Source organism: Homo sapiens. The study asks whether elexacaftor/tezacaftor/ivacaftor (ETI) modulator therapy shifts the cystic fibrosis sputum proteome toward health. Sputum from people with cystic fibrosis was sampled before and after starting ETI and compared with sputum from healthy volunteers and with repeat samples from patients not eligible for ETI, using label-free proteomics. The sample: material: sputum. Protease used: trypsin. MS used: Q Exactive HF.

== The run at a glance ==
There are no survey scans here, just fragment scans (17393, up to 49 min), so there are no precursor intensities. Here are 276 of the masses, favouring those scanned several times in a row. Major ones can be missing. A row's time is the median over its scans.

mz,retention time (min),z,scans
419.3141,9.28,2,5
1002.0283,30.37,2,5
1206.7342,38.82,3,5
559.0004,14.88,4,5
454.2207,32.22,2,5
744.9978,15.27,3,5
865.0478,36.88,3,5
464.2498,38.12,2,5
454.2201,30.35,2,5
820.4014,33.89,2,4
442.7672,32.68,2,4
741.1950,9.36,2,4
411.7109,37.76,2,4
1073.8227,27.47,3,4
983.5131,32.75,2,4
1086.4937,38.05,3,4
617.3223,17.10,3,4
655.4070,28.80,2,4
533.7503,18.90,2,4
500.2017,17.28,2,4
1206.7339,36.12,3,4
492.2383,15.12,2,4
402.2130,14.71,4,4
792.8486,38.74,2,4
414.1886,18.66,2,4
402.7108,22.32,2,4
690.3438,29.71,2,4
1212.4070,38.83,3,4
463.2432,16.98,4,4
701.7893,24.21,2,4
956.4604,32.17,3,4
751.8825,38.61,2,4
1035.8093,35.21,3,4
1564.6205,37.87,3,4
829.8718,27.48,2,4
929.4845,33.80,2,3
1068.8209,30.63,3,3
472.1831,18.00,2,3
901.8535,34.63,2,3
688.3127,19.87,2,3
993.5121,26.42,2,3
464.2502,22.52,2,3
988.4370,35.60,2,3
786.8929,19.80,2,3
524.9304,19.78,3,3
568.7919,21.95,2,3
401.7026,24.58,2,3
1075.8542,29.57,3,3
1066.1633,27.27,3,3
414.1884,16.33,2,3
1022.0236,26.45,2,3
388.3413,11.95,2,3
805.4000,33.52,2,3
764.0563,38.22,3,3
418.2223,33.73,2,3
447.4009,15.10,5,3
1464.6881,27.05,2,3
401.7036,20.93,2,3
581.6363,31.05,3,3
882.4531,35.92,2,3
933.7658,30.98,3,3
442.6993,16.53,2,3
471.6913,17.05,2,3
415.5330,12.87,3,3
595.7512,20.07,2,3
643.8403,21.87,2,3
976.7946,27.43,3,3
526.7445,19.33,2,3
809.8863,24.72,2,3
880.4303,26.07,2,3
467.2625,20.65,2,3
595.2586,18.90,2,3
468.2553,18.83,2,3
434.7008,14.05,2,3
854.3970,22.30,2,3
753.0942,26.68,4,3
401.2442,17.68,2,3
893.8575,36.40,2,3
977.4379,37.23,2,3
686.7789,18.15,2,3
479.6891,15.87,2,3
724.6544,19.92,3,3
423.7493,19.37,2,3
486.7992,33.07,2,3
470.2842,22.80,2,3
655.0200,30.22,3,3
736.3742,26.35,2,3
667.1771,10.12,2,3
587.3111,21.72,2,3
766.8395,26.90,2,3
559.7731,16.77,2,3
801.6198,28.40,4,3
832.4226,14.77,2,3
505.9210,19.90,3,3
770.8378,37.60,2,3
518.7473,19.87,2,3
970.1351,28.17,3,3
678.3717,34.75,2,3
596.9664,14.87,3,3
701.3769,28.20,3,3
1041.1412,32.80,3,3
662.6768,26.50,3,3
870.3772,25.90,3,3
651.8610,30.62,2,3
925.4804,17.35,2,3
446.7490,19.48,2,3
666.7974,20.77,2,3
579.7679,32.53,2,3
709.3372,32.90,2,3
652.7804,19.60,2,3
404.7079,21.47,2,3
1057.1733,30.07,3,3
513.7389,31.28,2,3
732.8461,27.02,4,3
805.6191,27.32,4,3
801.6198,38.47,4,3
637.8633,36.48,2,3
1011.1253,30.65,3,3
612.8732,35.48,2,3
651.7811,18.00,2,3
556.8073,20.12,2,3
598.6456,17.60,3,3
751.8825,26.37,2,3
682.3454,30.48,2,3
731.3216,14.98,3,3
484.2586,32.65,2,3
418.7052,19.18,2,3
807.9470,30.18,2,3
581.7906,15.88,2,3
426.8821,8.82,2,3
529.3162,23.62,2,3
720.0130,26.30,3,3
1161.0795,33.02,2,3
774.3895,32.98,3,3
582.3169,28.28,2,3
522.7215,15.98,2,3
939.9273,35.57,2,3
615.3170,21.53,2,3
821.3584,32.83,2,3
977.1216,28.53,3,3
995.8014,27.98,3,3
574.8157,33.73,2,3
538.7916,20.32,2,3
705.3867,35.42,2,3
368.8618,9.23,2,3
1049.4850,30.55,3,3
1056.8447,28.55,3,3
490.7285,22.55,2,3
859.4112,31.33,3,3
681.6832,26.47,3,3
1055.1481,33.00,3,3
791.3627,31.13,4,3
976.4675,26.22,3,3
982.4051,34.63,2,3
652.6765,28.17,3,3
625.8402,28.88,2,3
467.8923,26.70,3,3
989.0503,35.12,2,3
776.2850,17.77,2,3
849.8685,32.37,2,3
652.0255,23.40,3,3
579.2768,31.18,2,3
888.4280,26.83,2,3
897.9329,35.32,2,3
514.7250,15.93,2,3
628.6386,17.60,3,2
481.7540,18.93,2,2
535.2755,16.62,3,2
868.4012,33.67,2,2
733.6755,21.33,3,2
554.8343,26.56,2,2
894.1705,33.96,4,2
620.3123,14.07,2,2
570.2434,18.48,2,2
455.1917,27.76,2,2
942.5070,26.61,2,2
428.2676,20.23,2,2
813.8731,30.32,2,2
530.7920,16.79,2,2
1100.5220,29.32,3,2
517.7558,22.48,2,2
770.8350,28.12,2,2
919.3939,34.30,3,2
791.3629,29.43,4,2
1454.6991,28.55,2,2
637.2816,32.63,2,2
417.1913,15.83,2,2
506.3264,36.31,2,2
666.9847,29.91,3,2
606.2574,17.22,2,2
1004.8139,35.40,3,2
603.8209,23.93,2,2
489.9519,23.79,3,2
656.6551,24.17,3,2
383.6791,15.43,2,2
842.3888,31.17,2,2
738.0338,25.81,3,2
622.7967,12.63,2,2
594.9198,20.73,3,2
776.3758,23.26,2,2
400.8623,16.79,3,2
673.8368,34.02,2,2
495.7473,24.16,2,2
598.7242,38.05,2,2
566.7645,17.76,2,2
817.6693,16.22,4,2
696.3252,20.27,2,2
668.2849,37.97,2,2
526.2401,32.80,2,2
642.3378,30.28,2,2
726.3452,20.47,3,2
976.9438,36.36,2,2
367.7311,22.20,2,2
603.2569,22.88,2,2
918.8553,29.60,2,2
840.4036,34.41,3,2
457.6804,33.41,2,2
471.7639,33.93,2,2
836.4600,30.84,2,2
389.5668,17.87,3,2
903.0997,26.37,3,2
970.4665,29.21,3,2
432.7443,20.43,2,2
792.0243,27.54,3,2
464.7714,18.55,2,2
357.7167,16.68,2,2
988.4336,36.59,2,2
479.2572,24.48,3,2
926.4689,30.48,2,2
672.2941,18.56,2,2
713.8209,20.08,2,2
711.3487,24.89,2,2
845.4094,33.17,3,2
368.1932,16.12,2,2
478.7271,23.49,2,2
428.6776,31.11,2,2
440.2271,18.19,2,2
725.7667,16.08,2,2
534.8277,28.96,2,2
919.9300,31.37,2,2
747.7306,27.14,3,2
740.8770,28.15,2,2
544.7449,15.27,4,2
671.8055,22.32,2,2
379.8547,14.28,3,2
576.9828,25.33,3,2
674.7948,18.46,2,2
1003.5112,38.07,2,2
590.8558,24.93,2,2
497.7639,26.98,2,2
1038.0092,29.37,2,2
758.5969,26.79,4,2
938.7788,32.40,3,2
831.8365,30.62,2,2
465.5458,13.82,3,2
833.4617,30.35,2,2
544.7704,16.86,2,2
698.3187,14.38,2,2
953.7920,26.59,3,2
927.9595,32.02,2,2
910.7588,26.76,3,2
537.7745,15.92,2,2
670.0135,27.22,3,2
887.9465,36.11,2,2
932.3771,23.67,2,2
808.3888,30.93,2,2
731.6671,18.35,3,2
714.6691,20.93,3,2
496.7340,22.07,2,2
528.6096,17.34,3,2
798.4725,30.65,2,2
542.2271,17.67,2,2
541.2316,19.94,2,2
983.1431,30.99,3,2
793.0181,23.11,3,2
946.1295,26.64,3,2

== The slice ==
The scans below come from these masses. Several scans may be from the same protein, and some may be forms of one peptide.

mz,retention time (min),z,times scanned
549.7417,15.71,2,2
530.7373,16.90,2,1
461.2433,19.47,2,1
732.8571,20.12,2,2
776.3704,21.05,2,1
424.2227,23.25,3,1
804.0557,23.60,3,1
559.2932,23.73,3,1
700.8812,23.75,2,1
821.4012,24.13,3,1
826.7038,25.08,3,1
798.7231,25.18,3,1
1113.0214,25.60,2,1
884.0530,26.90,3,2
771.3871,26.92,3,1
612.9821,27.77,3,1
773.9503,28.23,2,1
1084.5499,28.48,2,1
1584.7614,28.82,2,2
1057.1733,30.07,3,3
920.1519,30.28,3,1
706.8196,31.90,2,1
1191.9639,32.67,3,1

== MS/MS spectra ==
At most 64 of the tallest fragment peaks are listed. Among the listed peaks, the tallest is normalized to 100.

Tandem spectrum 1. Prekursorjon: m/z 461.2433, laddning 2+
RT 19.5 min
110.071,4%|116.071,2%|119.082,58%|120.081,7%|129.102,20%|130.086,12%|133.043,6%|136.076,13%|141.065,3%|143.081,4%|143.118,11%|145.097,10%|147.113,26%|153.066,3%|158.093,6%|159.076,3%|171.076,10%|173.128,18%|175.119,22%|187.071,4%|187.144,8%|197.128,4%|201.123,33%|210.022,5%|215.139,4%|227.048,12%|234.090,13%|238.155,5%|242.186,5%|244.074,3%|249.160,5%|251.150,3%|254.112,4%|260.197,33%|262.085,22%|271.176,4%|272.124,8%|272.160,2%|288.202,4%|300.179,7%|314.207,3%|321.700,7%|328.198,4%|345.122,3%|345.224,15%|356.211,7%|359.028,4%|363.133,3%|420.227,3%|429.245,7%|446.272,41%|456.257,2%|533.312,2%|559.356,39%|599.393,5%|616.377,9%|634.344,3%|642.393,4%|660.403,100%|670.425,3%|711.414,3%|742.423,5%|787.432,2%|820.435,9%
Leading candidate: TC[+57.0215]TLTGLR
Estimated confidence: 99%
From: Immunoglobulin heavy constant alpha 1 (IGHA1, P01876) (or a close relative)
Assignments: imm(C(cam)) = 133.04 | int(TG-H2O) = 141.07 | y1-NH3 = 158.09 | int(TG) = 159.08 | y1 = 175.12 | int(TL-CO) = 187.14 | int(TL-H2O) = 197.13 | int(TL) = 215.14 | a2 = 234.09 | b2-H2O = 244.07 | b2 = 262.09 | y2-NH3 = 271.18 | int(LTG) = 272.16 | y2 = 288.20 | y6-H2O 2+ = 321.70 | y3-NH3 = 328.20 | b3-H2O = 345.12 | y3 = 345.22 | b3 = 363.13 | y4-NH3 = 429.25 | y4 = 446.27 | y5 = 559.36 | y6-H2O = 642.39 | y6 = 660.40 | y7 = 820.44

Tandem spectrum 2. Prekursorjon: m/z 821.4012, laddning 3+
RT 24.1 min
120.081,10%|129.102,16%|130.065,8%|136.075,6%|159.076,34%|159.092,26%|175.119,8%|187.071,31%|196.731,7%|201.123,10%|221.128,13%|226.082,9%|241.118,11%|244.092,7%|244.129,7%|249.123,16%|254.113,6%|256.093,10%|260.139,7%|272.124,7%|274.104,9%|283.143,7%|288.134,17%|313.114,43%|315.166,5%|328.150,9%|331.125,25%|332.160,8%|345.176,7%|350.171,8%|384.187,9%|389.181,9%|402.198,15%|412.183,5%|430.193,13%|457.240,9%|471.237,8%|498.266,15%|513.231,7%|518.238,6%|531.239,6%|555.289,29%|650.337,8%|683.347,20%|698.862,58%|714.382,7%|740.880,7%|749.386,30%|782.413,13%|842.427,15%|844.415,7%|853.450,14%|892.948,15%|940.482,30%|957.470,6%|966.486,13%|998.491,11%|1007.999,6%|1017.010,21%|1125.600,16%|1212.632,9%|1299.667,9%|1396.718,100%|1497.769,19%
Leading candidate: DASGVTFTWTPSSGKSAVQGPPER
Estimated confidence: 99%
From: Immunoglobulin heavy constant alpha 1 (IGHA1, P01876)
Assignments: imm(F) = 120.08 | a2 = 159.08 | imm(W) = 159.09 | y1 = 175.12 | b2 = 187.07 | int(VT) = 201.12 | int(TF-CO) = 221.13 | int(SGV) = 244.13 | int(TF) = 249.12 | int(PSS-H2O) = 254.11 | b3-H2O = 256.09 | int(TW-CO) = 260.14 | int(PSS) = 272.12 | b3 = 274.10 | int(TW) = 288.13 | b4-H2O = 313.11 | int(ASGV) = 315.17 | b4 = 331.13 | int(TFT-H2O) = 332.16 | int(SGVT) = 345.18 | int(TFT) = 350.17 | y3-NH3 = 384.19 | int(TWT) = 389.18 | a5 = 402.20 | b5-H2O = 412.18 | b5 = 430.19 | int(PSSGK) = 457.24 | y4 = 498.27 | b6-H2O = 513.23 | b6 = 531.24 | y5 = 555.29 | y13 2+ = 650.34 | y6 = 683.35 | y14 2+ = 698.86 | y15-NH3 2+ = 740.88 | y15 2+ = 749.39 | y7 = 782.41 | y16 2+ = 842.43 | y8 = 853.45 | y17 2+ = 892.95 | y9 = 940.48 | y18-H2O 2+ = 957.47 | y18 2+ = 966.49 | y19-H2O 2+ = 1008.00 | y19 2+ = 1017.01 | y11 = 1125.60 | y12 = 1212.63 | y13 = 1299.67 | y14 = 1396.72 | y15 = 1497.77

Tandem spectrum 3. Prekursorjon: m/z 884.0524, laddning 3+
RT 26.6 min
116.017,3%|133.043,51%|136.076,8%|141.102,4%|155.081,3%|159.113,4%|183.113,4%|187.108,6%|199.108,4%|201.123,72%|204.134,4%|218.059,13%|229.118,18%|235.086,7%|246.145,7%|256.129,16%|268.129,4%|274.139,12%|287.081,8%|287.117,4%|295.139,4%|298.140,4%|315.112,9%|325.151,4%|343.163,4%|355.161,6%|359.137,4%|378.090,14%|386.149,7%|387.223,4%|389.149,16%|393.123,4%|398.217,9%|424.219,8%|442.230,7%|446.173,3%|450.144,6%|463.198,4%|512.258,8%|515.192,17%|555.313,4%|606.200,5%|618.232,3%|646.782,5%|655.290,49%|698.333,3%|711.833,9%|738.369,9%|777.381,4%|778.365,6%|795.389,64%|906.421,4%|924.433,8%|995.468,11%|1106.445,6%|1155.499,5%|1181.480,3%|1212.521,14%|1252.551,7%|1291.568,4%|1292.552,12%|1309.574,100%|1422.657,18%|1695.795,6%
Leading candidate: DLC[+57.0215]GC[+57.0215]YSVSSVLPGC[+57.0215]AEPWNH[+57.0215]GK
Estimated confidence: 75%
From: Immunoglobulin heavy constant alpha 1 (IGHA1, P01876), if the peptide is right
Assignments: imm(C(cam)) = 133.04 | imm(Y) = 136.08 | int(PG) = 155.08 | y2-NH3 = 187.11 | a2 = 201.12 | y2 = 204.13 | int(C[+57.0215]G) = 218.06 | b2 = 229.12 | int(SVS-H2O) = 256.13 | int(SVS) = 274.14 | int(AEP) = 298.14 | int(PGC[+57.0215]) = 315.11 | int(C[+57.0215]GC[+57.0215]) = 378.09 | int(PGC[+57.0215]A) = 386.15 | int(SSVL) = 387.22 | b3 = 389.15 | y3 = 398.22 | b4 = 446.17 | y4 = 512.26 | int(PGC[+57.0215]AE) = 515.19 | b5 = 606.20 | y11-NH3 2+ = 646.78 | y11 2+ = 655.29 | y5 = 698.33 | y12 2+ = 711.83 | y6-NH3 = 778.37 | y6 = 795.39 | y7-H2O = 906.42 | y7 = 924.43 | y8 = 995.47 | y9 = 1155.50 | y10 = 1212.52 | y11-H2O = 1291.57 | y11-NH3 = 1292.55 | y11 = 1309.57 | y12 = 1422.66 | y15 = 1695.80

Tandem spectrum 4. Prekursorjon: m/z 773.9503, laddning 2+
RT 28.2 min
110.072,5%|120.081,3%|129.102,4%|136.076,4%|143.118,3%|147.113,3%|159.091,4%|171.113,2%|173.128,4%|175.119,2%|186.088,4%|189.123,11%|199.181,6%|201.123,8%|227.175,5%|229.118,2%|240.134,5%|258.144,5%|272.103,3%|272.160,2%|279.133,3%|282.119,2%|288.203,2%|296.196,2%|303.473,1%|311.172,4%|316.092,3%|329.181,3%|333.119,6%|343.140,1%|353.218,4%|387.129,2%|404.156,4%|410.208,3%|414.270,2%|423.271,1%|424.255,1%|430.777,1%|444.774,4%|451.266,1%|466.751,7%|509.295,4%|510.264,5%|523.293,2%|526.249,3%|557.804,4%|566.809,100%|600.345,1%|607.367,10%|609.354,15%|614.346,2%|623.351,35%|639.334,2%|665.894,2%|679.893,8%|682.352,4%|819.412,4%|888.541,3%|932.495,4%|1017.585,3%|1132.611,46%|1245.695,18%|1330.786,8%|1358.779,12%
Leading candidate: LSLHRPALEDLLLG
Estimated confidence: 99%
From: Immunoglobulin heavy constant alpha 1 (IGHA1, P01876) (or a close relative)
Assignments: imm(H) = 110.07 | y2-H2O = 171.11 | a2 = 173.13 | y2 = 189.12 | int(LL-CO) = 199.18 | b2 = 201.12 | int(LL) = 227.18 | int(DL) = 229.12 | b3-H2O = 296.20 | a4 = 423.27 | b8 2+ = 444.77 | b4 = 451.27 | b9 2+ = 509.30 | int(PALED) = 526.25 | b10-H2O 2+ = 557.80 | b10 2+ = 566.81 | b5 = 607.37 | b11-H2O 2+ = 614.35 | b11 2+ = 623.35 | int(PALEDL) = 639.33 | b12 2+ = 679.89 | b8 = 888.54 | b9 = 1017.59 | b10 = 1132.61 | b11 = 1245.70 | a12 = 1330.79 | b12 = 1358.78

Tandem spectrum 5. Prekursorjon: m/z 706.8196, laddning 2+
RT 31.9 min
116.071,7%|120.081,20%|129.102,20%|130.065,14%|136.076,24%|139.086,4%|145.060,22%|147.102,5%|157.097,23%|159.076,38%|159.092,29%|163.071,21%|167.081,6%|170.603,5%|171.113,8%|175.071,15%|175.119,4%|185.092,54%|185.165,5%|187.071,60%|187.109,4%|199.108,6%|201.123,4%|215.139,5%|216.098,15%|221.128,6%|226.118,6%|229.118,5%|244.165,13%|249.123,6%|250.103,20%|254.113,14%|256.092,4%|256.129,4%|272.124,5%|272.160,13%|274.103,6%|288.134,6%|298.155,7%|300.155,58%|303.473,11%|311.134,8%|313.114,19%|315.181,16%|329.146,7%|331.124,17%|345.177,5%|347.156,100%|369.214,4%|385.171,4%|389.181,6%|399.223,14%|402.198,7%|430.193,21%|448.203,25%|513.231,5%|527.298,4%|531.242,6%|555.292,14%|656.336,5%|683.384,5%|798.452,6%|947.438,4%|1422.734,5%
Compared with scan 2, the neutral mass is about 1049.56 Da lighter. Shared peaks include that scan's b2, b3, b4, b5 and b6. Moved by the same mass: scan 2's y12 to 163.07 (y2 here), y13 to 250.10 (y3 here), y14 to 347.16 (y4 here), y15 to 448.20 (y5 here).
Leading candidate: DASGVTFTWTPSSG
Estimated confidence: 99%
From: Immunoglobulin heavy constant alpha 1 (IGHA1, P01876)
Assignments: imm(F) = 120.08 | int(GV-CO) = 129.10 | y2-H2O = 145.06 | int(GV) = 157.10 | a2 = 159.08 | imm(W) = 159.09 | y2 = 163.07 | int(PS-H2O) = 167.08 | int(TP-CO) = 171.11 | int(SS) = 175.07 | int(PS) = 185.09 | b2 = 187.07 | int(TP) = 199.11 | int(VT) = 201.12 | int(ASG) = 216.10 | int(TF-CO) = 221.13 | int(TF) = 249.12 | y3 = 250.10 | int(PSS-H2O) = 254.11 | b3-H2O = 256.09 | int(PSS) = 272.12 | b3 = 274.10 | int(TW) = 288.13 | b4-H2O = 313.11 | y4-H2O = 329.15 | b4 = 331.12 | int(SGVT) = 345.18 | y4 = 347.16 | int(TWT) = 389.18 | a5 = 402.20 | b5 = 430.19 | y5 = 448.20 | b6-H2O = 513.23 | b6 = 531.24

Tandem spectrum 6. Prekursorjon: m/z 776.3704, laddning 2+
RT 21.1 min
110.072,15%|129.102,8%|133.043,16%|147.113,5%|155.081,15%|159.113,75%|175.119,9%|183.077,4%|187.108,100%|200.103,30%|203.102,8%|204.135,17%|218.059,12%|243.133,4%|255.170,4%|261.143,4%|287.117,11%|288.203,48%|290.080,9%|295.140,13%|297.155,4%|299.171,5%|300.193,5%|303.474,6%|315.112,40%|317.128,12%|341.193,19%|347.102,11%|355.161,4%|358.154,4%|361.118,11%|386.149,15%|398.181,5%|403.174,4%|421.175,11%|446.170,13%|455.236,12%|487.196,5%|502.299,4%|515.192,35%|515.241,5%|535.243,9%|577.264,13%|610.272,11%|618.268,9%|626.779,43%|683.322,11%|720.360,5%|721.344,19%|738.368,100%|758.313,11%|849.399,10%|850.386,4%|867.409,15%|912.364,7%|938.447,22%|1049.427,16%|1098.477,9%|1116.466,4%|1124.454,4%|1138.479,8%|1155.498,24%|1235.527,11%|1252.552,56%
Leading candidate: SVLPGC[+57.0215]AEPWNHGK
Estimated confidence: 99%
From: Immunoglobulin heavy constant alpha 1 (IGHA1, P01876)
Assignments: imm(H) = 110.07 | y1-H2O = 129.10 | imm(C(cam)) = 133.04 | y1 = 147.11 | int(PG) = 155.08 | a2 = 159.11 | b2 = 187.11 | y2 = 204.14 | int(GC[+57.0215]) = 218.06 | b3 = 300.19 | int(PGC[+57.0215]) = 315.11 | y3 = 341.19 | int(C[+57.0215]AE) = 361.12 | int(PGC[+57.0215]A) = 386.15 | int(PWN) = 398.18 | y4 = 455.24 | int(PGC[+57.0215]AE) = 515.19 | int(PWNH) = 535.24 | y11-NH3 2+ = 618.27 | y11 2+ = 626.78 | y12 2+ = 683.32 | y6-NH3 = 721.34 | y6 = 738.37 | y7-H2O = 849.40 | y7-NH3 = 850.39 | y7 = 867.41 | y8 = 938.45 | y9 = 1098.48 | y10-NH3 = 1138.48 | y10 = 1155.50 | y11-NH3 = 1235.53 | y11 = 1252.55

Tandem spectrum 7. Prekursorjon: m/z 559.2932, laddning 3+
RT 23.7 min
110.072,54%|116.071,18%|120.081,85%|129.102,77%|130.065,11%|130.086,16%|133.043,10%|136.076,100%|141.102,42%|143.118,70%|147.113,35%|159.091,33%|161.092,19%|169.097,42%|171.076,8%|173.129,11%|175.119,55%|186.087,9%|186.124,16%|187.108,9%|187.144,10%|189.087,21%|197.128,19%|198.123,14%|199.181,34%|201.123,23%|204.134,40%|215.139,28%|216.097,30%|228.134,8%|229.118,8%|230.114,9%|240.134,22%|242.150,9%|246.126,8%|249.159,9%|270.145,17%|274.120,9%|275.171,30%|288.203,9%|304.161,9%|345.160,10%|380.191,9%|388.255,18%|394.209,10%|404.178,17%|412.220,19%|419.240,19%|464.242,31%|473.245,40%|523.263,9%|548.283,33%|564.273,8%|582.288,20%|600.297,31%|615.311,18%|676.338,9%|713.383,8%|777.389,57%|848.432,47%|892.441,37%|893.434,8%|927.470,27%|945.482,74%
Leading candidate: TSSQLTLPATQC[+57.0215]LAGK
Estimated confidence: 99%
From: Immunoglobulin heavy constant alpha 1 (IGHA1, P01876)
Assignments: y1-H2O = 129.10 | y1-NH3 = 130.09 | imm(C(cam)) = 133.04 | y1 = 147.11 | a2 = 161.09 | b2-H2O = 171.08 | y2-H2O = 186.12 | y2-NH3 = 187.11 | b2 = 189.09 | y2 = 204.13 | int(LAG) = 242.15 | int(PAT) = 270.15 | y3 = 275.17 | int(C[+57.0215]LA) = 345.16 | y7-H2O 2+ = 380.19 | y4 = 388.26 | b4 = 404.18 | y9-H2O 2+ = 464.24 | y9 2+ = 473.25 | y5 = 548.28 | b6-H2O = 600.30 | y6 = 676.34 | b7-H2O = 713.38 | y7 = 777.39 | y8 = 848.43 | y9-H2O = 927.47 | y9 = 945.48

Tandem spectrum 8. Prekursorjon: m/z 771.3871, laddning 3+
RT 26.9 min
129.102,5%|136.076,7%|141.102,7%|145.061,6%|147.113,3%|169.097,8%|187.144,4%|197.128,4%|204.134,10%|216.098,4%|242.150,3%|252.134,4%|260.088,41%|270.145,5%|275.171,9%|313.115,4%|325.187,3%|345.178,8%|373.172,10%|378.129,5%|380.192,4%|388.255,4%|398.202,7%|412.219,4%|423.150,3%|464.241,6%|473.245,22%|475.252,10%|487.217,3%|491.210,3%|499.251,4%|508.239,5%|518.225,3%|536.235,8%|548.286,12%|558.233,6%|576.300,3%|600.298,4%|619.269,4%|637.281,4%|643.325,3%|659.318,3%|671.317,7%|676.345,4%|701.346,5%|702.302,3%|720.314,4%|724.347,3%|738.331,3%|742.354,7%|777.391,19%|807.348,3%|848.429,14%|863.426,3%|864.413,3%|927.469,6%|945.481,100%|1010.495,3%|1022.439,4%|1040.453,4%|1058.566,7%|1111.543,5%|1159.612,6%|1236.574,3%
Compared with scan 7, this peptide measures about 636.28 Da heavier. Shared peaks include scan 7's y3, y4, y5, y6, y7, y8, y9 and y9 2+. Shifted by that mass: scan 7's b4 to 1040.45 (b10 here).
Leading candidate: SGDLYTTSSQLTLPATQC[+57.0215]LAGK
Estimated confidence: 99%
From: Immunoglobulin heavy constant alpha 1 (IGHA1, P01876)
Assignments: y1-H2O = 129.10 | imm(Y) = 136.08 | int(PA-CO) = 141.10 | b2 = 145.06 | y1 = 147.11 | int(PA) = 169.10 | y2 = 204.13 | int(SQ) = 216.10 | int(QL) = 242.15 | int(PAT-H2O) = 252.13 | b3 = 260.09 | int(PAT) = 270.15 | y3 = 275.17 | a4 = 345.18 | b4 = 373.17 | y7-H2O 2+ = 380.19 | y4 = 388.26 | int(PATQ) = 398.20 | y9-H2O 2+ = 464.24 | y9 2+ = 473.25 | a5 = 508.24 | b5-H2O = 518.23 | b5 = 536.24 | y5 = 548.29 | int(PATQC[+57.0215]) = 558.23 | b6-H2O = 619.27 | b6 = 637.28 | y6-NH3 = 659.32 | int(PATQC[+57.0215]L) = 671.32 | y6 = 676.35 | b7-H2O = 720.31 | b7 = 738.33 | y7 = 777.39 | b8-H2O = 807.35 | y8 = 848.43 | y9-H2O = 927.47 | y9 = 945.48 | b10-H2O = 1022.44 | b10 = 1040.45 | y10 = 1058.57 | y11 = 1159.61 | b12-H2O = 1236.57

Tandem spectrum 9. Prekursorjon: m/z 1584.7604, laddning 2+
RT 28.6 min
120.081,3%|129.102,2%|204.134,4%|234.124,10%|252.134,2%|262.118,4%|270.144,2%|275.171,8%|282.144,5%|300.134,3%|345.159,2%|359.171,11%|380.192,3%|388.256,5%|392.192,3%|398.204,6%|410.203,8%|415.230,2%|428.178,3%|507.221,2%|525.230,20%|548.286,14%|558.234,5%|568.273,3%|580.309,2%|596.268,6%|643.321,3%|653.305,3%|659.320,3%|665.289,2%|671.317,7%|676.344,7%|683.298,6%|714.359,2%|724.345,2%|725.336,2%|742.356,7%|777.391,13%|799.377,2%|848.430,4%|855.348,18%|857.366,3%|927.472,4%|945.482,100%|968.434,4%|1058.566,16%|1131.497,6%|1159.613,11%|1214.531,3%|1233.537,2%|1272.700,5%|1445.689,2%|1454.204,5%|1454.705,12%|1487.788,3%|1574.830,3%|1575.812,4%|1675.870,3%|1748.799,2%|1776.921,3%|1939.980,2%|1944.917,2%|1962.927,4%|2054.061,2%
Compared with scan 8, this peptide measures about 856.37 Da heavier. The peaks in common include that scan's y4, y5, y6, y7, y8, y9, y10 and y11.
Leading candidate: NFPPSQDASGDLYTTSSQLTLPATQC[+57.0215]LAGK
Estimated confidence: 90%
Close rivals: NFPPSQADSGDLYTTSSQLTLPATQC[+57.0215]LAGK (5%)
From: Immunoglobulin heavy constant alpha 1 (IGHA1, P01876)
Assignments, taking the likeliest candidate: imm(F) = 120.08 | y1-H2O = 129.10 | y2 = 204.13 | a2 = 234.12 | int(PAT-H2O) = 252.13 | b2 = 262.12 | int(PAT) = 270.14 | y3 = 275.17 | int(PPS) = 282.14 | int(C[+57.0215]LA) = 345.16 | b3 = 359.17 | y4 = 388.26 | int(PATQ) = 398.20 | int(PPSQ) = 410.20 | int(PSQD) = 428.18 | int(PPSQD) = 525.23 | y5 = 548.29 | int(PATQC[+57.0215]) = 558.23 | int(PPSQDA) = 596.27 | a6 = 643.32 | b6-H2O = 653.31 | y6-NH3 = 659.32 | b6 = 671.32 | y6 = 676.34 | y7 = 777.39 | y8 = 848.43 | y9-H2O = 927.47 | y9 = 945.48 | y10 = 1058.57 | y11 = 1159.61 | y12 = 1272.70 | y28-NH3 2+ = 1445.69 | y28 2+ = 1454.20 | y28 2+ iso1 = 1454.71 | y14 = 1487.79 | y15 = 1574.83 | y16 = 1675.87 | y17 = 1776.92 | y18 = 1939.98

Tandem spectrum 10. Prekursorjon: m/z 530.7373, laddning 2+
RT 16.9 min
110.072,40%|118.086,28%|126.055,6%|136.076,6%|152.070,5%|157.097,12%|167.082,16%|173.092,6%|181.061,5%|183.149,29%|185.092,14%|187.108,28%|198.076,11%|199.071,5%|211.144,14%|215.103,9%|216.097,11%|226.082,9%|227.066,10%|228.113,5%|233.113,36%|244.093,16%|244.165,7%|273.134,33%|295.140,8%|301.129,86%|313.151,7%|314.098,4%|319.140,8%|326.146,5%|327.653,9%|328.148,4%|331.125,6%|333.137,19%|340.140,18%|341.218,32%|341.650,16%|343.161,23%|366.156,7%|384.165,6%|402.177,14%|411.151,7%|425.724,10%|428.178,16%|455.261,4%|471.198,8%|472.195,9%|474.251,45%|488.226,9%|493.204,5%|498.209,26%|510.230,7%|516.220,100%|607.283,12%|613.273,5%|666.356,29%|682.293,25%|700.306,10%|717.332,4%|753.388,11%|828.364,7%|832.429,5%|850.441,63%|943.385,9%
Leading candidate: HYTNPSQDV
Estimated confidence: 99%
From: Immunoglobulin heavy constant alpha 1 (IGHA1, P01876)
Assignments: imm(H) = 110.07 | y1 = 118.09 | imm(Y) = 136.08 | int(PS-CO) = 157.10 | int(PS-H2O) = 167.08 | int(PS) = 185.09 | y2-H2O = 215.10 | int(TN) = 216.10 | y2 = 233.11 | int(QD) = 244.09 | a2 = 273.13 | int(TNP-H2O) = 295.14 | b2 = 301.13 | int(TNP) = 313.15 | int(SQD) = 331.13 | b6-H2O 2+ = 341.65 | y3-H2O = 343.16 | b3-H2O = 384.17 | b3 = 402.18 | int(PSQD) = 428.18 | b8 2+ = 472.20 | a4 = 488.23 | b4-H2O = 498.21 | b4 = 516.22 | b5 = 613.27 | b6-H2O = 682.29 | b6 = 700.31 | b7 = 828.36 | b8 = 943.39

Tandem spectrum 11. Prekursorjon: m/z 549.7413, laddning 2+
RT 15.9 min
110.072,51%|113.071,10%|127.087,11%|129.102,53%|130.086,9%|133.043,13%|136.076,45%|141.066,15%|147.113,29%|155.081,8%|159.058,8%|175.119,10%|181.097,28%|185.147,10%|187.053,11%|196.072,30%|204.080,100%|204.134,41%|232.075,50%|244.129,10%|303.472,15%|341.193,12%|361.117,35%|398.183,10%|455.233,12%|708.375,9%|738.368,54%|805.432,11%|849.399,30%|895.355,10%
Compared with scan 6, the neutral mass is about 453.26 Da lighter. Recurring here: that scan's y1, y2, y3, y4 and y6.
Leading candidate: C[+57.0215]AEPWNHGK
Estimated confidence: 99%
From: Immunoglobulin heavy constant alpha 1 (IGHA1, P01876)
Assignments: imm(H) = 110.07 | y1-H2O = 129.10 | y1-NH3 = 130.09 | a1 = 133.04 | y1 = 147.11 | a2 = 204.08 | y2 = 204.13 | b2 = 232.08 | y3 = 341.19 | b3 = 361.12 | int(PWN) = 398.18 | y4 = 455.23 | y6 = 738.37 | y7-H2O = 849.40 | b7 = 895.36

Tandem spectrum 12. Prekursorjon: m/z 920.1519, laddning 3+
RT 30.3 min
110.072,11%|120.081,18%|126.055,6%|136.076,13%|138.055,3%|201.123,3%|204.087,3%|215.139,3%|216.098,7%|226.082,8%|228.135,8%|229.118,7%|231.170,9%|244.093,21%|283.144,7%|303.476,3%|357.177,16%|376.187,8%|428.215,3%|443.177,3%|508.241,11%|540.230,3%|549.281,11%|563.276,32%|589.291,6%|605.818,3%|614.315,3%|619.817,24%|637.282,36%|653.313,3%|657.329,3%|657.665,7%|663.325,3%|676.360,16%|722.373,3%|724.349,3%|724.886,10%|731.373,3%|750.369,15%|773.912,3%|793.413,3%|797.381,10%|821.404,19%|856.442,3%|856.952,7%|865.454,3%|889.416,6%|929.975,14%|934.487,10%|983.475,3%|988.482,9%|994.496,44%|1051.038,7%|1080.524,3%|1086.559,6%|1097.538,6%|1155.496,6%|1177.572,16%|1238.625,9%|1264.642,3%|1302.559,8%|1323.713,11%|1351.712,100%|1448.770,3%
Leading candidate: SGNTFRPEVHLLPPPSEELALNELV
Estimated confidence: 99%
From: Immunoglobulin heavy constant alpha 1 (IGHA1, P01876) (or a close relative)
Assignments: imm(H) = 110.07 | imm(F) = 120.08 | int(EV-CO) = 201.12 | int(NT) = 216.10 | int(NE-H2O) = 226.08 | int(LN) = 228.14 | int(EV) = 229.12 | y2 = 231.17 | int(NE) = 244.09 | int(LNE) = 357.18 | int(ALNE) = 428.22 | int(PSEE) = 443.18 | int(PPPSE) = 508.24 | int(PPSEE) = 540.23 | b10 2+ = 563.28 | b11 2+ = 619.82 | int(PPPSEE) = 637.28 | int(PPSEEL) = 653.31 | b6 = 663.33 | b12 2+ = 676.36 | b13 2+ = 724.89 | b16-H2O 2+ = 856.44 | b16 2+ = 865.45 | b8 = 889.42 | b17 2+ = 929.98 | b9 = 988.48 | b18 2+ = 994.50 | b19 2+ = 1051.04 | b20 2+ = 1086.56 | b11 = 1238.63 | b23 2+ = 1264.64 | a12 = 1323.71 | b12 = 1351.71 | b13 = 1448.77

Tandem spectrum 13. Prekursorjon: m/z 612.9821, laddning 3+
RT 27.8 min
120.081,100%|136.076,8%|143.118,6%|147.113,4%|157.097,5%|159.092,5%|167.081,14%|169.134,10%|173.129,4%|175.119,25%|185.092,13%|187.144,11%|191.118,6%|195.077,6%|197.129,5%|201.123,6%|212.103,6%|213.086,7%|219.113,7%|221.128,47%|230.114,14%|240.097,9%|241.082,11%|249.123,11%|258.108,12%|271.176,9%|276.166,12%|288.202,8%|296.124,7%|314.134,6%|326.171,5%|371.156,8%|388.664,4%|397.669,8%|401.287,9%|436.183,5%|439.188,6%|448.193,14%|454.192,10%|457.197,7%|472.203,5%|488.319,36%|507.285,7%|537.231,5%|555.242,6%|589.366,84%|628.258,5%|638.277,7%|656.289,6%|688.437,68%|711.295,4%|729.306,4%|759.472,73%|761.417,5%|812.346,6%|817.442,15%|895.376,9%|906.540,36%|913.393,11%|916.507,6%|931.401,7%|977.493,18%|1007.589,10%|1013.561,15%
Leading candidate: QEPSQ[+0.9840]GTTTFAVTSILR
Estimated confidence: 90%
From: Immunoglobulin heavy constant alpha 1 (IGHA1, P01876)
Assignments: imm(F) = 120.08 | int(PS-CO) = 157.10 | int(PS-H2O) = 167.08 | int(VT-CO) = 173.13 | y1 = 175.12 | int(PS) = 185.09 | int(FA-CO) = 191.12 | int(VT) = 201.12 | int(FA) = 219.11 | int(TF-CO) = 221.13 | a2 = 230.11 | b2-H2O = 240.10 | b2-NH3 = 241.08 | int(TF) = 249.12 | b2 = 258.11 | y2-NH3 = 271.18 | y2 = 288.20 | int(EPS-H2O) = 296.12 | int(EPS) = 314.13 | int(PSQ[+0.9840]G) = 371.16 | y3 = 401.29 | int(PSQ[+0.9840]GT) = 472.20 | y4 = 488.32 | y5 = 589.37 | b6 = 628.26 | y6 = 688.44 | b7-H2O = 711.30 | b7 = 729.31 | y7 = 759.47 | b8-H2O = 812.35 | y8 = 906.54 | b9-H2O = 913.39 | b9 = 931.40 | y9 = 1007.59

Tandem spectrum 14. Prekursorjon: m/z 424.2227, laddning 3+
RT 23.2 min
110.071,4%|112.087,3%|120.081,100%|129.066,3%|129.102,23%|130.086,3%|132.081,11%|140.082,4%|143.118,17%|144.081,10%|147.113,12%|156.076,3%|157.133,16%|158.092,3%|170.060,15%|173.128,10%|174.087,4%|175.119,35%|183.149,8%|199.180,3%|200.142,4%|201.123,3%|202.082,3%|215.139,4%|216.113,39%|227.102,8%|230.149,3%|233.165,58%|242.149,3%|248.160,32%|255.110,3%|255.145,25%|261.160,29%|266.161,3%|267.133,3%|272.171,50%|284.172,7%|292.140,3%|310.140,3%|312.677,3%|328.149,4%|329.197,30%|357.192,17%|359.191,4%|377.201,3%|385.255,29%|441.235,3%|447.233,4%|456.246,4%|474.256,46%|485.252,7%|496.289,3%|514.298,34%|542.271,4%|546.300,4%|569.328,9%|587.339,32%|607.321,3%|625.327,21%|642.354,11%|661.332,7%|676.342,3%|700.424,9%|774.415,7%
Leading candidate: [+57.0215]-WLQGSQELPR
Estimated confidence: 75%
From: Immunoglobulin heavy constant alpha 1 (IGHA1, P01876) (or a close relative), if the peptide is right
Assignments: imm(R-NH3) = 112.09 | y1-NH3 = 158.09 | y1 = 175.12 | a1 = 216.11 | y2-NH3 = 255.15 | y2 = 272.17 | y5-H2O 2+ = 312.68 | a2 = 329.20 | b2 = 357.19 | y3 = 385.26 | b3 = 485.25 | y4-H2O = 496.29 | y4 = 514.30 | b4 = 542.27 | y5-NH3 = 625.33 | y5 = 642.35

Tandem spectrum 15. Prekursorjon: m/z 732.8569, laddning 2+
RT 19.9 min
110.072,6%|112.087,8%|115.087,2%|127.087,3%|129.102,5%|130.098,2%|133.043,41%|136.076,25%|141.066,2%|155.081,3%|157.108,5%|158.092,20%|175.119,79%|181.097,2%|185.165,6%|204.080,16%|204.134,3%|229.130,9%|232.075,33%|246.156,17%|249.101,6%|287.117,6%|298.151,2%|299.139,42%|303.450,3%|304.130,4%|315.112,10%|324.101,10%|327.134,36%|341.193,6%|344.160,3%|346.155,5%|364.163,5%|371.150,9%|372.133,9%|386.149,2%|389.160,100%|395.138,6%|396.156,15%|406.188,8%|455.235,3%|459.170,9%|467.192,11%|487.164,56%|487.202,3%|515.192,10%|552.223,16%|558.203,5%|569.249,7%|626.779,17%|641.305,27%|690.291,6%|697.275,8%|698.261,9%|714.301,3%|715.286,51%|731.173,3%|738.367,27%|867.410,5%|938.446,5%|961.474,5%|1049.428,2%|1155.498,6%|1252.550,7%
Relative to scan 6, the neutral mass is about 87.03 Da lighter. Shared peaks include that scan's y3, y4, y6, y7, y8, y10, y11 and y11 2+.
Leading candidate: VLPGC[+57.0215]AEPWNHGK
Estimated confidence: 90%
From: Immunoglobulin heavy constant alpha 1 (IGHA1, P01876)
Assignments: imm(H) = 110.07 | y1-H2O = 129.10 | imm(C(cam)) = 133.04 | a2 = 185.17 | y2 = 204.13 | y3 = 341.19 | y4 = 455.24 | y10-H2O 2+ = 569.25 | y11 2+ = 626.78 | y6 = 738.37 | y7 = 867.41 | y8 = 938.45 | y10 = 1155.50 | y11 = 1252.55

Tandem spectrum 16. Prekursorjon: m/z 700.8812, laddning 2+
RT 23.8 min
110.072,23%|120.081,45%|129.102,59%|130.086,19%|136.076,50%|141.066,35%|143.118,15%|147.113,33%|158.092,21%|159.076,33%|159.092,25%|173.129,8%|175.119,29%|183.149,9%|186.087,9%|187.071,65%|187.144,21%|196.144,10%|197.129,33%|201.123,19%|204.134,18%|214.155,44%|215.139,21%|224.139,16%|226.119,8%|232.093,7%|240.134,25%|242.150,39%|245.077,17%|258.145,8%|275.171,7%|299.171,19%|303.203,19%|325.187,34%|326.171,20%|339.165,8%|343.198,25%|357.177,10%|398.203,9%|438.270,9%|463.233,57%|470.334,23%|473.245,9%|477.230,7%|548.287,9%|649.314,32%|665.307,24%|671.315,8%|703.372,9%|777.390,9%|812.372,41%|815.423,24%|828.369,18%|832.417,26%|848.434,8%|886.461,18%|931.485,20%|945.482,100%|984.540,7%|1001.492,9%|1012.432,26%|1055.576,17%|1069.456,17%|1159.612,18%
Relative to scan 7, the neutral mass is about 275.11 Da lighter. Recurring here: scan 7's y1, y2, y3, y5, y7, y8, y9 and y9 2+.
Leading candidate: QLTLPATQC[+57.0215]LAGK
Estimated confidence: 99%
From: Immunoglobulin heavy constant alpha 1 (IGHA1, P01876)
Assignments: y1-H2O = 129.10 | y1-NH3 = 130.09 | y1 = 147.11 | y2 = 204.13 | a2 = 214.16 | b2-H2O = 224.14 | b2 = 242.15 | y3-NH3 = 258.15 | y3 = 275.17 | b3-H2O = 325.19 | b3-NH3 = 326.17 | b3 = 343.20 | int(PATQ) = 398.20 | b4-H2O = 438.27 | y9 2+ = 473.25 | y5 = 548.29 | int(PATQC[+57.0215]L) = 671.32 | y7 = 777.39 | y8 = 848.43 | y9 = 945.48 | y11 = 1159.61

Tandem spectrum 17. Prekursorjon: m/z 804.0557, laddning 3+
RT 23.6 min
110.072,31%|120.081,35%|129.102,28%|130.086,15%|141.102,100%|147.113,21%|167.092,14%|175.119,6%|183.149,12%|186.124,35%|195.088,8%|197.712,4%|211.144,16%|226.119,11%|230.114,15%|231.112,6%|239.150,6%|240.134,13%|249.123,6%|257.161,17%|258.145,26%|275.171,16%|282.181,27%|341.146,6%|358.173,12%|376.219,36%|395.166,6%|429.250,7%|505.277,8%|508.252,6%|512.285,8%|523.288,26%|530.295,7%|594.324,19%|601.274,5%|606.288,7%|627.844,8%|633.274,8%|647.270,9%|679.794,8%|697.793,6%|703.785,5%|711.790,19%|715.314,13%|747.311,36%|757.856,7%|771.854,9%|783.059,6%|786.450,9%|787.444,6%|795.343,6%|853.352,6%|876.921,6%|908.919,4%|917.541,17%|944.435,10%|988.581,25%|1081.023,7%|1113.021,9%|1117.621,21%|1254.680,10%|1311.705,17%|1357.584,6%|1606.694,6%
Leading candidate: [+57.0215]-KGDTFSC[+57.0215]M[+15.9949]VGHEALPLAFTQK
Estimated confidence: 90%
From: Immunoglobulin heavy constant alpha 1 (IGHA1, P01876)
Assignments: imm(H) = 110.07 | imm(F) = 120.08 | y1-H2O = 129.10 | y1-NH3 = 130.09 | y1 = 147.11 | int(GH-CO) = 167.09 | int(LP-CO) = 183.15 | b1 = 186.12 | int(GH) = 195.09 | int(LP) = 211.14 | b2-NH3 = 226.12 | b4 2+ = 230.11 | int(TF-H2O) = 231.11 | int(TF) = 249.12 | y2-H2O = 257.16 | y2-NH3 = 258.15 | y2 = 275.17 | int(ALP) = 282.18 | b3-NH3 = 341.15 | b3 = 358.17 | y3 = 376.22 | int(GHEA) = 395.17 | int(PLAF) = 429.25 | y4-H2O = 505.28 | y4 = 523.29 | int(PLAFT) = 530.30 | y5 = 594.32 | b5 = 606.29 | y11 2+ = 627.84 | b11 2+ = 647.27 | b12 2+ = 711.79 | b13 2+ = 747.31 | y7-H2O = 786.45 | b14-NH3 2+ = 795.34 | b7 = 853.35 | b16 2+ = 908.92 | y8 = 917.54 | b17 2+ = 944.44 | y9 = 988.58 | y20-CH4SO 2+ = 1081.02 | y20 2+ = 1113.02 | y10 = 1117.62 | y11 = 1254.68 | y12 = 1311.71 | b14 = 1606.69

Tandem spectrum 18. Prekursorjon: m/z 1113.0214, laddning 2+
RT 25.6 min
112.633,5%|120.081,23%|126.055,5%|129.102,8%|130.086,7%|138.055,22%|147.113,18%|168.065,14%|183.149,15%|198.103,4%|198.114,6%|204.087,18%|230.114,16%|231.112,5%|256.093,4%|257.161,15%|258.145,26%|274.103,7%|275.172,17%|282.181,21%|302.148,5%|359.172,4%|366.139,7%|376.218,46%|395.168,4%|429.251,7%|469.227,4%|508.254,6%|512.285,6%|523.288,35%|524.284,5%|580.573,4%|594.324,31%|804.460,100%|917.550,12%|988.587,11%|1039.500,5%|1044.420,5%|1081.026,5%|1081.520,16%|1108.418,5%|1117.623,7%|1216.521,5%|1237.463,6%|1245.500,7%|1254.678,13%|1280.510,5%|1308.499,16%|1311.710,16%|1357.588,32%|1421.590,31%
Against scan 17, this peptide measures about 185.12 Da lighter. Recurring here: scan 17's y3, y4, y5, y8, y9, y10, y11 and y12. Moved by the same mass: that scan's b14 to 1421.59 (b13 here).
Leading candidate: GDTFSC[+57.0215]M[+15.9949]VGHEALPLAFTQK
Estimated confidence: 99%
From: Immunoglobulin heavy constant alpha 1 (IGHA1, P01876)
Assignments: imm(F) = 120.08 | y1-H2O = 129.10 | y1-NH3 = 130.09 | y1 = 147.11 | int(TQ) = 230.11 | b3-H2O = 256.09 | y2-H2O = 257.16 | y2-NH3 = 258.15 | b3 = 274.10 | y2 = 275.17 | int(ALP) = 282.18 | y3 = 376.22 | int(GHEA) = 395.17 | int(PLAF) = 429.25 | y4 = 523.29 | y5 = 594.32 | y7 = 804.46 | y8 = 917.55 | y9 = 988.59 | b10-CH4SO = 1044.42 | p-CH4SO 2+ = 1081.03 | b10 = 1108.42 | y10 = 1117.62 | b11 = 1237.46 | y11 = 1254.68 | a12 = 1280.51 | b12 = 1308.50 | y12 = 1311.71 | b13-CH4SO = 1357.59 | b13 = 1421.59

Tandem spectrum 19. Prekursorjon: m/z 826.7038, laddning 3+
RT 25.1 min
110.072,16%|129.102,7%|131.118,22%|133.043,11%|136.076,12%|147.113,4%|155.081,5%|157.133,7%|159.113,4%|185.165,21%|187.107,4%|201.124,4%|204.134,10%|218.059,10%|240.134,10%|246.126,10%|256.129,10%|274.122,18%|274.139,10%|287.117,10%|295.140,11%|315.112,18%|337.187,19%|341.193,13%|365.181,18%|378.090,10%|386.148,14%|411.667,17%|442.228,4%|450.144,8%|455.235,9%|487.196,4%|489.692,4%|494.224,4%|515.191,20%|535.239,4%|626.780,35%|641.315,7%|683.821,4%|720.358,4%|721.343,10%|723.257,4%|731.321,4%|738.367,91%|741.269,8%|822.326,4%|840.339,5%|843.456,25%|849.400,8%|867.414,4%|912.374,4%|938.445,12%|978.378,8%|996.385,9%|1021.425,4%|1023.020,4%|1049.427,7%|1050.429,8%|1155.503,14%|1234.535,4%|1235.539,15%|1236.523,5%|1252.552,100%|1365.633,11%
Against scan 6, the neutral mass is about 926.36 Da heavier. Shared peaks include scan 6's y3, y4, y6, y7, y8, y10, y11 and y11 2+.
Leading candidate: LC[+57.0215]GC[+57.0215]YSVSSVLPGC[+57.0215]AEPWNHGK
Estimated confidence: 99%
From: Immunoglobulin heavy constant alpha 1 (IGHA1, P01876)
Assignments: imm(H) = 110.07 | y1-H2O = 129.10 | imm(C(cam)) = 133.04 | imm(Y) = 136.08 | y1 = 147.11 | int(PG) = 155.08 | y2-NH3 = 187.11 | y2 = 204.13 | int(C[+57.0215]G) = 218.06 | a2 = 246.13 | int(SVS-H2O) = 256.13 | b2 = 274.12 | int(SVS) = 274.14 | int(PGC[+57.0215]) = 315.11 | y3 = 341.19 | int(C[+57.0215]GC[+57.0215]) = 378.09 | int(PGC[+57.0215]A) = 386.15 | y4 = 455.24 | int(PGC[+57.0215]AE) = 515.19 | int(PWNH) = 535.24 | y11 2+ = 626.78 | y5 = 641.32 | y6-NH3 = 721.34 | b6-H2O = 723.26 | y6 = 738.37 | b6 = 741.27 | b7-H2O = 822.33 | b7 = 840.34 | y7-H2O = 849.40 | y7 = 867.41 | y8 = 938.45 | b9-H2O = 996.39 | y10 = 1155.50 | y11-H2O = 1234.54 | y11 = 1252.55 | y12 = 1365.63

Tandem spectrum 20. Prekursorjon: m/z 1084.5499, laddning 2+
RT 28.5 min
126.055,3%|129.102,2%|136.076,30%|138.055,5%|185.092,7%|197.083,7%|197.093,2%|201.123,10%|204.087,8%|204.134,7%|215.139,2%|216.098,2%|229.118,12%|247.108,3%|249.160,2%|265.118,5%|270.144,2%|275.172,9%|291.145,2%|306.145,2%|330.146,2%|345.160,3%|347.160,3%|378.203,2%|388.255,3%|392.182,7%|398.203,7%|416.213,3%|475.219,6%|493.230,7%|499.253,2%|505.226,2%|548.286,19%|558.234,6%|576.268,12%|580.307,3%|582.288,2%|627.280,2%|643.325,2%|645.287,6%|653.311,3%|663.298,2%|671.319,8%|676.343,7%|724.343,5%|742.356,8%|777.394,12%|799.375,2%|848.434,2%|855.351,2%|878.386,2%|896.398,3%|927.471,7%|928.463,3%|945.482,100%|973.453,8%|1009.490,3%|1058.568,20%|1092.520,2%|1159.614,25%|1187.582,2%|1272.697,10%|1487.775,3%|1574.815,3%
Against scan 8, this peptide measures about 144.05 Da lighter. The peaks in common include scan 8's y4, y5, y6, y7, y8, y9, y10 and y11. Moved by the same mass: scan 8's b4 to 229.12 (b2 here), b5 to 392.18 (b3 here), b6 to 493.23 (b4 here), b10 to 896.40 (b8 here).
Leading candidate: DLYTTSSQLTLPATQC[+57.0215]LAGK
Estimated confidence: 99%
From: Immunoglobulin heavy constant alpha 1 (IGHA1, P01876)
Assignments: y1-H2O = 129.10 | imm(Y) = 136.08 | a2 = 201.12 | y2 = 204.13 | int(LT) = 215.14 | int(SQ) = 216.10 | b2 = 229.12 | int(YT-H2O) = 247.11 | int(YT) = 265.12 | int(PAT) = 270.14 | y3 = 275.17 | int(C[+57.0215]LA) = 345.16 | int(LYT) = 378.20 | y4 = 388.26 | b3 = 392.18 | int(PATQ) = 398.20 | int(SSQL) = 416.21 | b4-H2O = 475.22 | b4 = 493.23 | y5 = 548.29 | int(PATQC[+57.0215]) = 558.23 | b5-H2O = 576.27 | y11 2+ = 580.31 | b6-H2O = 663.30 | int(PATQC[+57.0215]L) = 671.32 | y6 = 676.34 | y7 = 777.39 | y8 = 848.43 | b8-H2O = 878.39 | b8 = 896.40 | y9-H2O = 927.47 | y9-NH3 = 928.46 | y9 = 945.48 | b9 = 1009.49 | y10 = 1058.57 | b10-H2O = 1092.52 | y11 = 1159.61 | y12 = 1272.70 | y15 = 1574.82

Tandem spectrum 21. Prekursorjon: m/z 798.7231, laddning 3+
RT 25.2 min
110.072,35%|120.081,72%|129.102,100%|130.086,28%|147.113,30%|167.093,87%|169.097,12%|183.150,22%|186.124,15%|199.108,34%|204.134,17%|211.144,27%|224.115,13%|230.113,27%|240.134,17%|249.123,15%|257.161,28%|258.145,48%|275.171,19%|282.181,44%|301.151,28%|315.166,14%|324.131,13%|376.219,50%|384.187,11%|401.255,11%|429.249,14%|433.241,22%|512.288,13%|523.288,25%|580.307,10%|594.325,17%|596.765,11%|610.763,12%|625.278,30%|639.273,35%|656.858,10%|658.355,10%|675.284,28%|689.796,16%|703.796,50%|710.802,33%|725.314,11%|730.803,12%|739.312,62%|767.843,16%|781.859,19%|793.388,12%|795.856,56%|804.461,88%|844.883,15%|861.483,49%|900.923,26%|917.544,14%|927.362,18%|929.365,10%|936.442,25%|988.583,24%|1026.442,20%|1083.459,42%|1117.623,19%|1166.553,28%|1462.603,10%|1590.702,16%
Against scan 17, the neutral mass is about 16.00 Da lighter. The peaks in common include scan 17's y1, y2, y3, y4, y5, y8, y9 and y10. Shifted by that mass, divided by the ion's charge: scan 17's b11 2+ to 639.27, b12 2+ to 703.80, b13 2+ to 739.31, b14 to 1590.70, b16 2+ to 900.92.
Leading candidate: KGDTFSC[+57.0215]MVGH[+57.0215]EALPLAFTQK
Estimated confidence: 90%
From: Immunoglobulin heavy constant alpha 1 (IGHA1, P01876)
Assignments: imm(H) = 110.07 | imm(F) = 120.08 | y1-H2O = 129.10 | y1-NH3 = 130.09 | y1 = 147.11 | b2-NH3 = 169.10 | int(LP-CO) = 183.15 | b2 = 186.12 | int(LP) = 211.14 | int(TQ) = 230.11 | int(TF) = 249.12 | y2-H2O = 257.16 | y2-NH3 = 258.15 | y2 = 275.17 | int(ALP) = 282.18 | b3 = 301.15 | int(H[+57.0215]E) = 324.13 | y3 = 376.22 | b4-H2O = 384.19 | int(PLAF) = 429.25 | y4 = 523.29 | y5 = 594.33 | b11 2+ = 639.27 | int(PLAFTQ) = 658.36 | b12 2+ = 703.80 | b13-NH3 2+ = 730.80 | b13 2+ = 739.31 | b14 2+ = 795.86 | y7 = 804.46 | b16 2+ = 900.92 | y8 = 917.54 | b8 = 927.36 | b17 2+ = 936.44 | y9 = 988.58 | b9 = 1026.44 | b10 = 1083.46 | y10 = 1117.62 | b14 = 1590.70

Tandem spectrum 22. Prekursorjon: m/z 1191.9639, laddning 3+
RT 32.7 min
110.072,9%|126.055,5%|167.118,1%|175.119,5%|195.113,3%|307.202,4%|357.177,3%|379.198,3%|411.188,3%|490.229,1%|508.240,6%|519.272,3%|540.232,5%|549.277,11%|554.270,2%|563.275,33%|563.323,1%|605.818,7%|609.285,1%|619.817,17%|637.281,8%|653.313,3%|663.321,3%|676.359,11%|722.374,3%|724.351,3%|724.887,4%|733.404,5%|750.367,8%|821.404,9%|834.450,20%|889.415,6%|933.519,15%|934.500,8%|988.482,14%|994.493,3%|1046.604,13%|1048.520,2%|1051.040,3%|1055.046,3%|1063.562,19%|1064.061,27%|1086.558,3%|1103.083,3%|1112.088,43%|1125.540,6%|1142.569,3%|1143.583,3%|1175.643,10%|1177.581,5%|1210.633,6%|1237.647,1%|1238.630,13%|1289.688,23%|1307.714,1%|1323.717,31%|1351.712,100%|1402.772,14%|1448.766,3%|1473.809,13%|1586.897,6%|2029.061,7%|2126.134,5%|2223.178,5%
Against scan 12, the neutral mass is about 815.44 Da heavier. Recurring here: scan 12's b11 2+, b12, b12 2+, b13, b13 2+, b18 2+, b19 2+ and b20 2+. Shifted by that mass: that scan's y2 to 1046.60 (y9 here).
Leading candidate: SGNTFRPEVHLLPPPSEELALNELVTLTC[+57.0215]LAR
Estimated confidence: 99%
From: Immunoglobulin heavy constant alpha 1 (IGHA1, P01876) (or a close relative)
Assignments: imm(H) = 110.07 | int(PP-CO) = 167.12 | y1 = 175.12 | int(PP) = 195.11 | int(LNE) = 357.18 | int(PPPS) = 379.20 | int(PPSE) = 411.19 | int(PPPSE) = 508.24 | y4 = 519.27 | int(PPSEE) = 540.23 | b10-H2O 2+ = 554.27 | b10 2+ = 563.28 | b11 2+ = 619.82 | int(PPPSEE) = 637.28 | int(PPSEEL) = 653.31 | b6 = 663.32 | b12 2+ = 676.36 | b13 2+ = 724.89 | y6 = 733.40 | y7 = 834.45 | b8 = 889.42 | y8 = 933.52 | b9 = 988.48 | b18 2+ = 994.49 | y9 = 1046.60 | b19 2+ = 1051.04 | y19-NH3 2+ = 1055.05 | y19 2+ = 1063.56 | y19 2+ iso1 = 1064.06 | b20 2+ = 1086.56 | y20-H2O 2+ = 1103.08 | y20 2+ = 1112.09 | b10 = 1125.54 | y10 = 1175.64 | a11 = 1210.63 | b11 = 1238.63 | y11 = 1289.69 | a12 = 1323.72 | b12 = 1351.71 | y12 = 1402.77 | b13 = 1448.77 | y13 = 1473.81 | y14 = 1586.90 | y18 = 2029.06 | y19 = 2126.13 | y20 = 2223.18

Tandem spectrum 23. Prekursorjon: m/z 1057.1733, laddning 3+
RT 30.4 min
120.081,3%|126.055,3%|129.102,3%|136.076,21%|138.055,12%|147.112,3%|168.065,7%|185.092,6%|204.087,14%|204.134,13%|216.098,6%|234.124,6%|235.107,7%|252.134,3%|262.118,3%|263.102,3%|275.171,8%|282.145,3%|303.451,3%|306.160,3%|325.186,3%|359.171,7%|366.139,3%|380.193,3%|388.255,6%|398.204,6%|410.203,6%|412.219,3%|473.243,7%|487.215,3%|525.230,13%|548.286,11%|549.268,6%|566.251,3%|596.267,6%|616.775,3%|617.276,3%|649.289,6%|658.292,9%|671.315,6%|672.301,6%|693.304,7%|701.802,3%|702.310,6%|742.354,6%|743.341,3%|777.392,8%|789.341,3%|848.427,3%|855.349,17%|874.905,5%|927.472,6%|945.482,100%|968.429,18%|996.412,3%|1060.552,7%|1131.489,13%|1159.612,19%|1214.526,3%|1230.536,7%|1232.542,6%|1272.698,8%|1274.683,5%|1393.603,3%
Against scan 9, this peptide measures about 0.99 Da heavier. The peaks in common include that scan's y3, y4, y5, y7, y8, y9, y11 and y12. Shifted by that mass: that scan's b6 to 672.30.
Leading candidate: NFPPSQ[+0.9840]DASGDLYTTSSQLTLPATQC[+57.0215]LAGK
Estimated confidence: 55%
Close rivals: NFPPSQDASGDLYTTSSQLTLPATQC[+57.0215]LAGK selected as M+1 (25%)
From: Immunoglobulin heavy constant alpha 1 (IGHA1, P01876), if the peptide is right
Assignments, taking the likeliest candidate: imm(F) = 120.08 | y1-H2O = 129.10 | imm(Y) = 136.08 | y1 = 147.11 | int(PS) = 185.09 | y2 = 204.13 | int(SQ) = 216.10 | a2 = 234.12 | b2 = 262.12 | y3 = 275.17 | int(PPS) = 282.15 | b3 = 359.17 | y7-H2O 2+ = 380.19 | y4 = 388.26 | int(PATQ) = 398.20 | y9 2+ = 473.24 | y5 = 548.29 | int(PATQC[+57.0215]L) = 671.32 | b6 = 672.30 | y7 = 777.39 | y8 = 848.43 | y9-H2O = 927.47 | y9 = 945.48 | y11 = 1159.61 | b12 = 1230.54 | y12 = 1272.70

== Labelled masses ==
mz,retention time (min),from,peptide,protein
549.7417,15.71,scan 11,C[+57.0215]AEPWNHGK,IGHA1
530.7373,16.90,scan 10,HYTNPSQDV,IGHA1
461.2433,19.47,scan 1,TC[+57.0215]TLTGLR,IGHA1 (or a close relative)
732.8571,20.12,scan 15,VLPGC[+57.0215]AEPWNHGK,IGHA1
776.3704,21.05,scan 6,SVLPGC[+57.0215]AEPWNHGK,IGHA1
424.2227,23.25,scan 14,[+57.0215]-WLQGSQELPR (uncertain),"IGHA1 (or a close relative), if the peptide is right"
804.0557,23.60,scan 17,[+57.0215]-KGDTFSC[+57.0215]M[+15.9949]VGHEALPLAFTQK,IGHA1
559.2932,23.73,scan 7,TSSQLTLPATQC[+57.0215]LAGK,IGHA1
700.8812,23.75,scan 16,QLTLPATQC[+57.0215]LAGK,IGHA1
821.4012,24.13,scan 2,DASGVTFTWTPSSGKSAVQGPPER,IGHA1
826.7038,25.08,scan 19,LC[+57.0215]GC[+57.0215]YSVSSVLPGC[+57.0215]AEPWNHGK,IGHA1
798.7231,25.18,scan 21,KGDTFSC[+57.0215]MVGH[+57.0215]EALPLAFTQK,IGHA1
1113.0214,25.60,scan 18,GDTFSC[+57.0215]M[+15.9949]VGHEALPLAFTQK,IGHA1
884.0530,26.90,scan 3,DLC[+57.0215]GC[+57.0215]YSVSSVLPGC[+57.0215]AEPWNH[+57.0215]GK (uncertain),"IGHA1, if the peptide is right"
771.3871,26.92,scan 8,SGDLYTTSSQLTLPATQC[+57.0215]LAGK,IGHA1
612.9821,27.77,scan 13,QEPSQ[+0.9840]GTTTFAVTSILR,IGHA1
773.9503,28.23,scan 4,LSLHRPALEDLLLG,IGHA1 (or a close relative)
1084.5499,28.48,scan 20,DLYTTSSQLTLPATQC[+57.0215]LAGK,IGHA1
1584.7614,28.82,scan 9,NFPPSQDASGDLYTTSSQLTLPATQC[+57.0215]LAGK,IGHA1
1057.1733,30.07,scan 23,NFPPSQ[+0.9840]DASGDLYTTSSQLTLPATQC[+57.0215]LAGK (uncertain),"IGHA1, if the peptide is right"
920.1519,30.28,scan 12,SGNTFRPEVHLLPPPSEELALNELV,IGHA1 (or a close relative)
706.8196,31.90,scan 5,DASGVTFTWTPSSG,IGHA1
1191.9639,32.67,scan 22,SGNTFRPEVHLLPPPSEELALNELVTLTC[+57.0215]LAR,IGHA1 (or a close relative)

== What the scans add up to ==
- Scans 1, 2, 4, 5, 6, 7, 8, 9, 10, 11, 12, 13, 15, 16, 17, 18, 19, 20, 21 and 22: 19 peptides of Immunoglobulin heavy constant alpha 1 (IGHA1, P01876). These scans cover residues 52-81, 89-97, 127-140, 146-177, 179-200, 222-253, 283-299 and 307-327 of its 398 residues. 4 of the peptides could also come from a close relative. Scans 3, 14 and 23 may belong here too.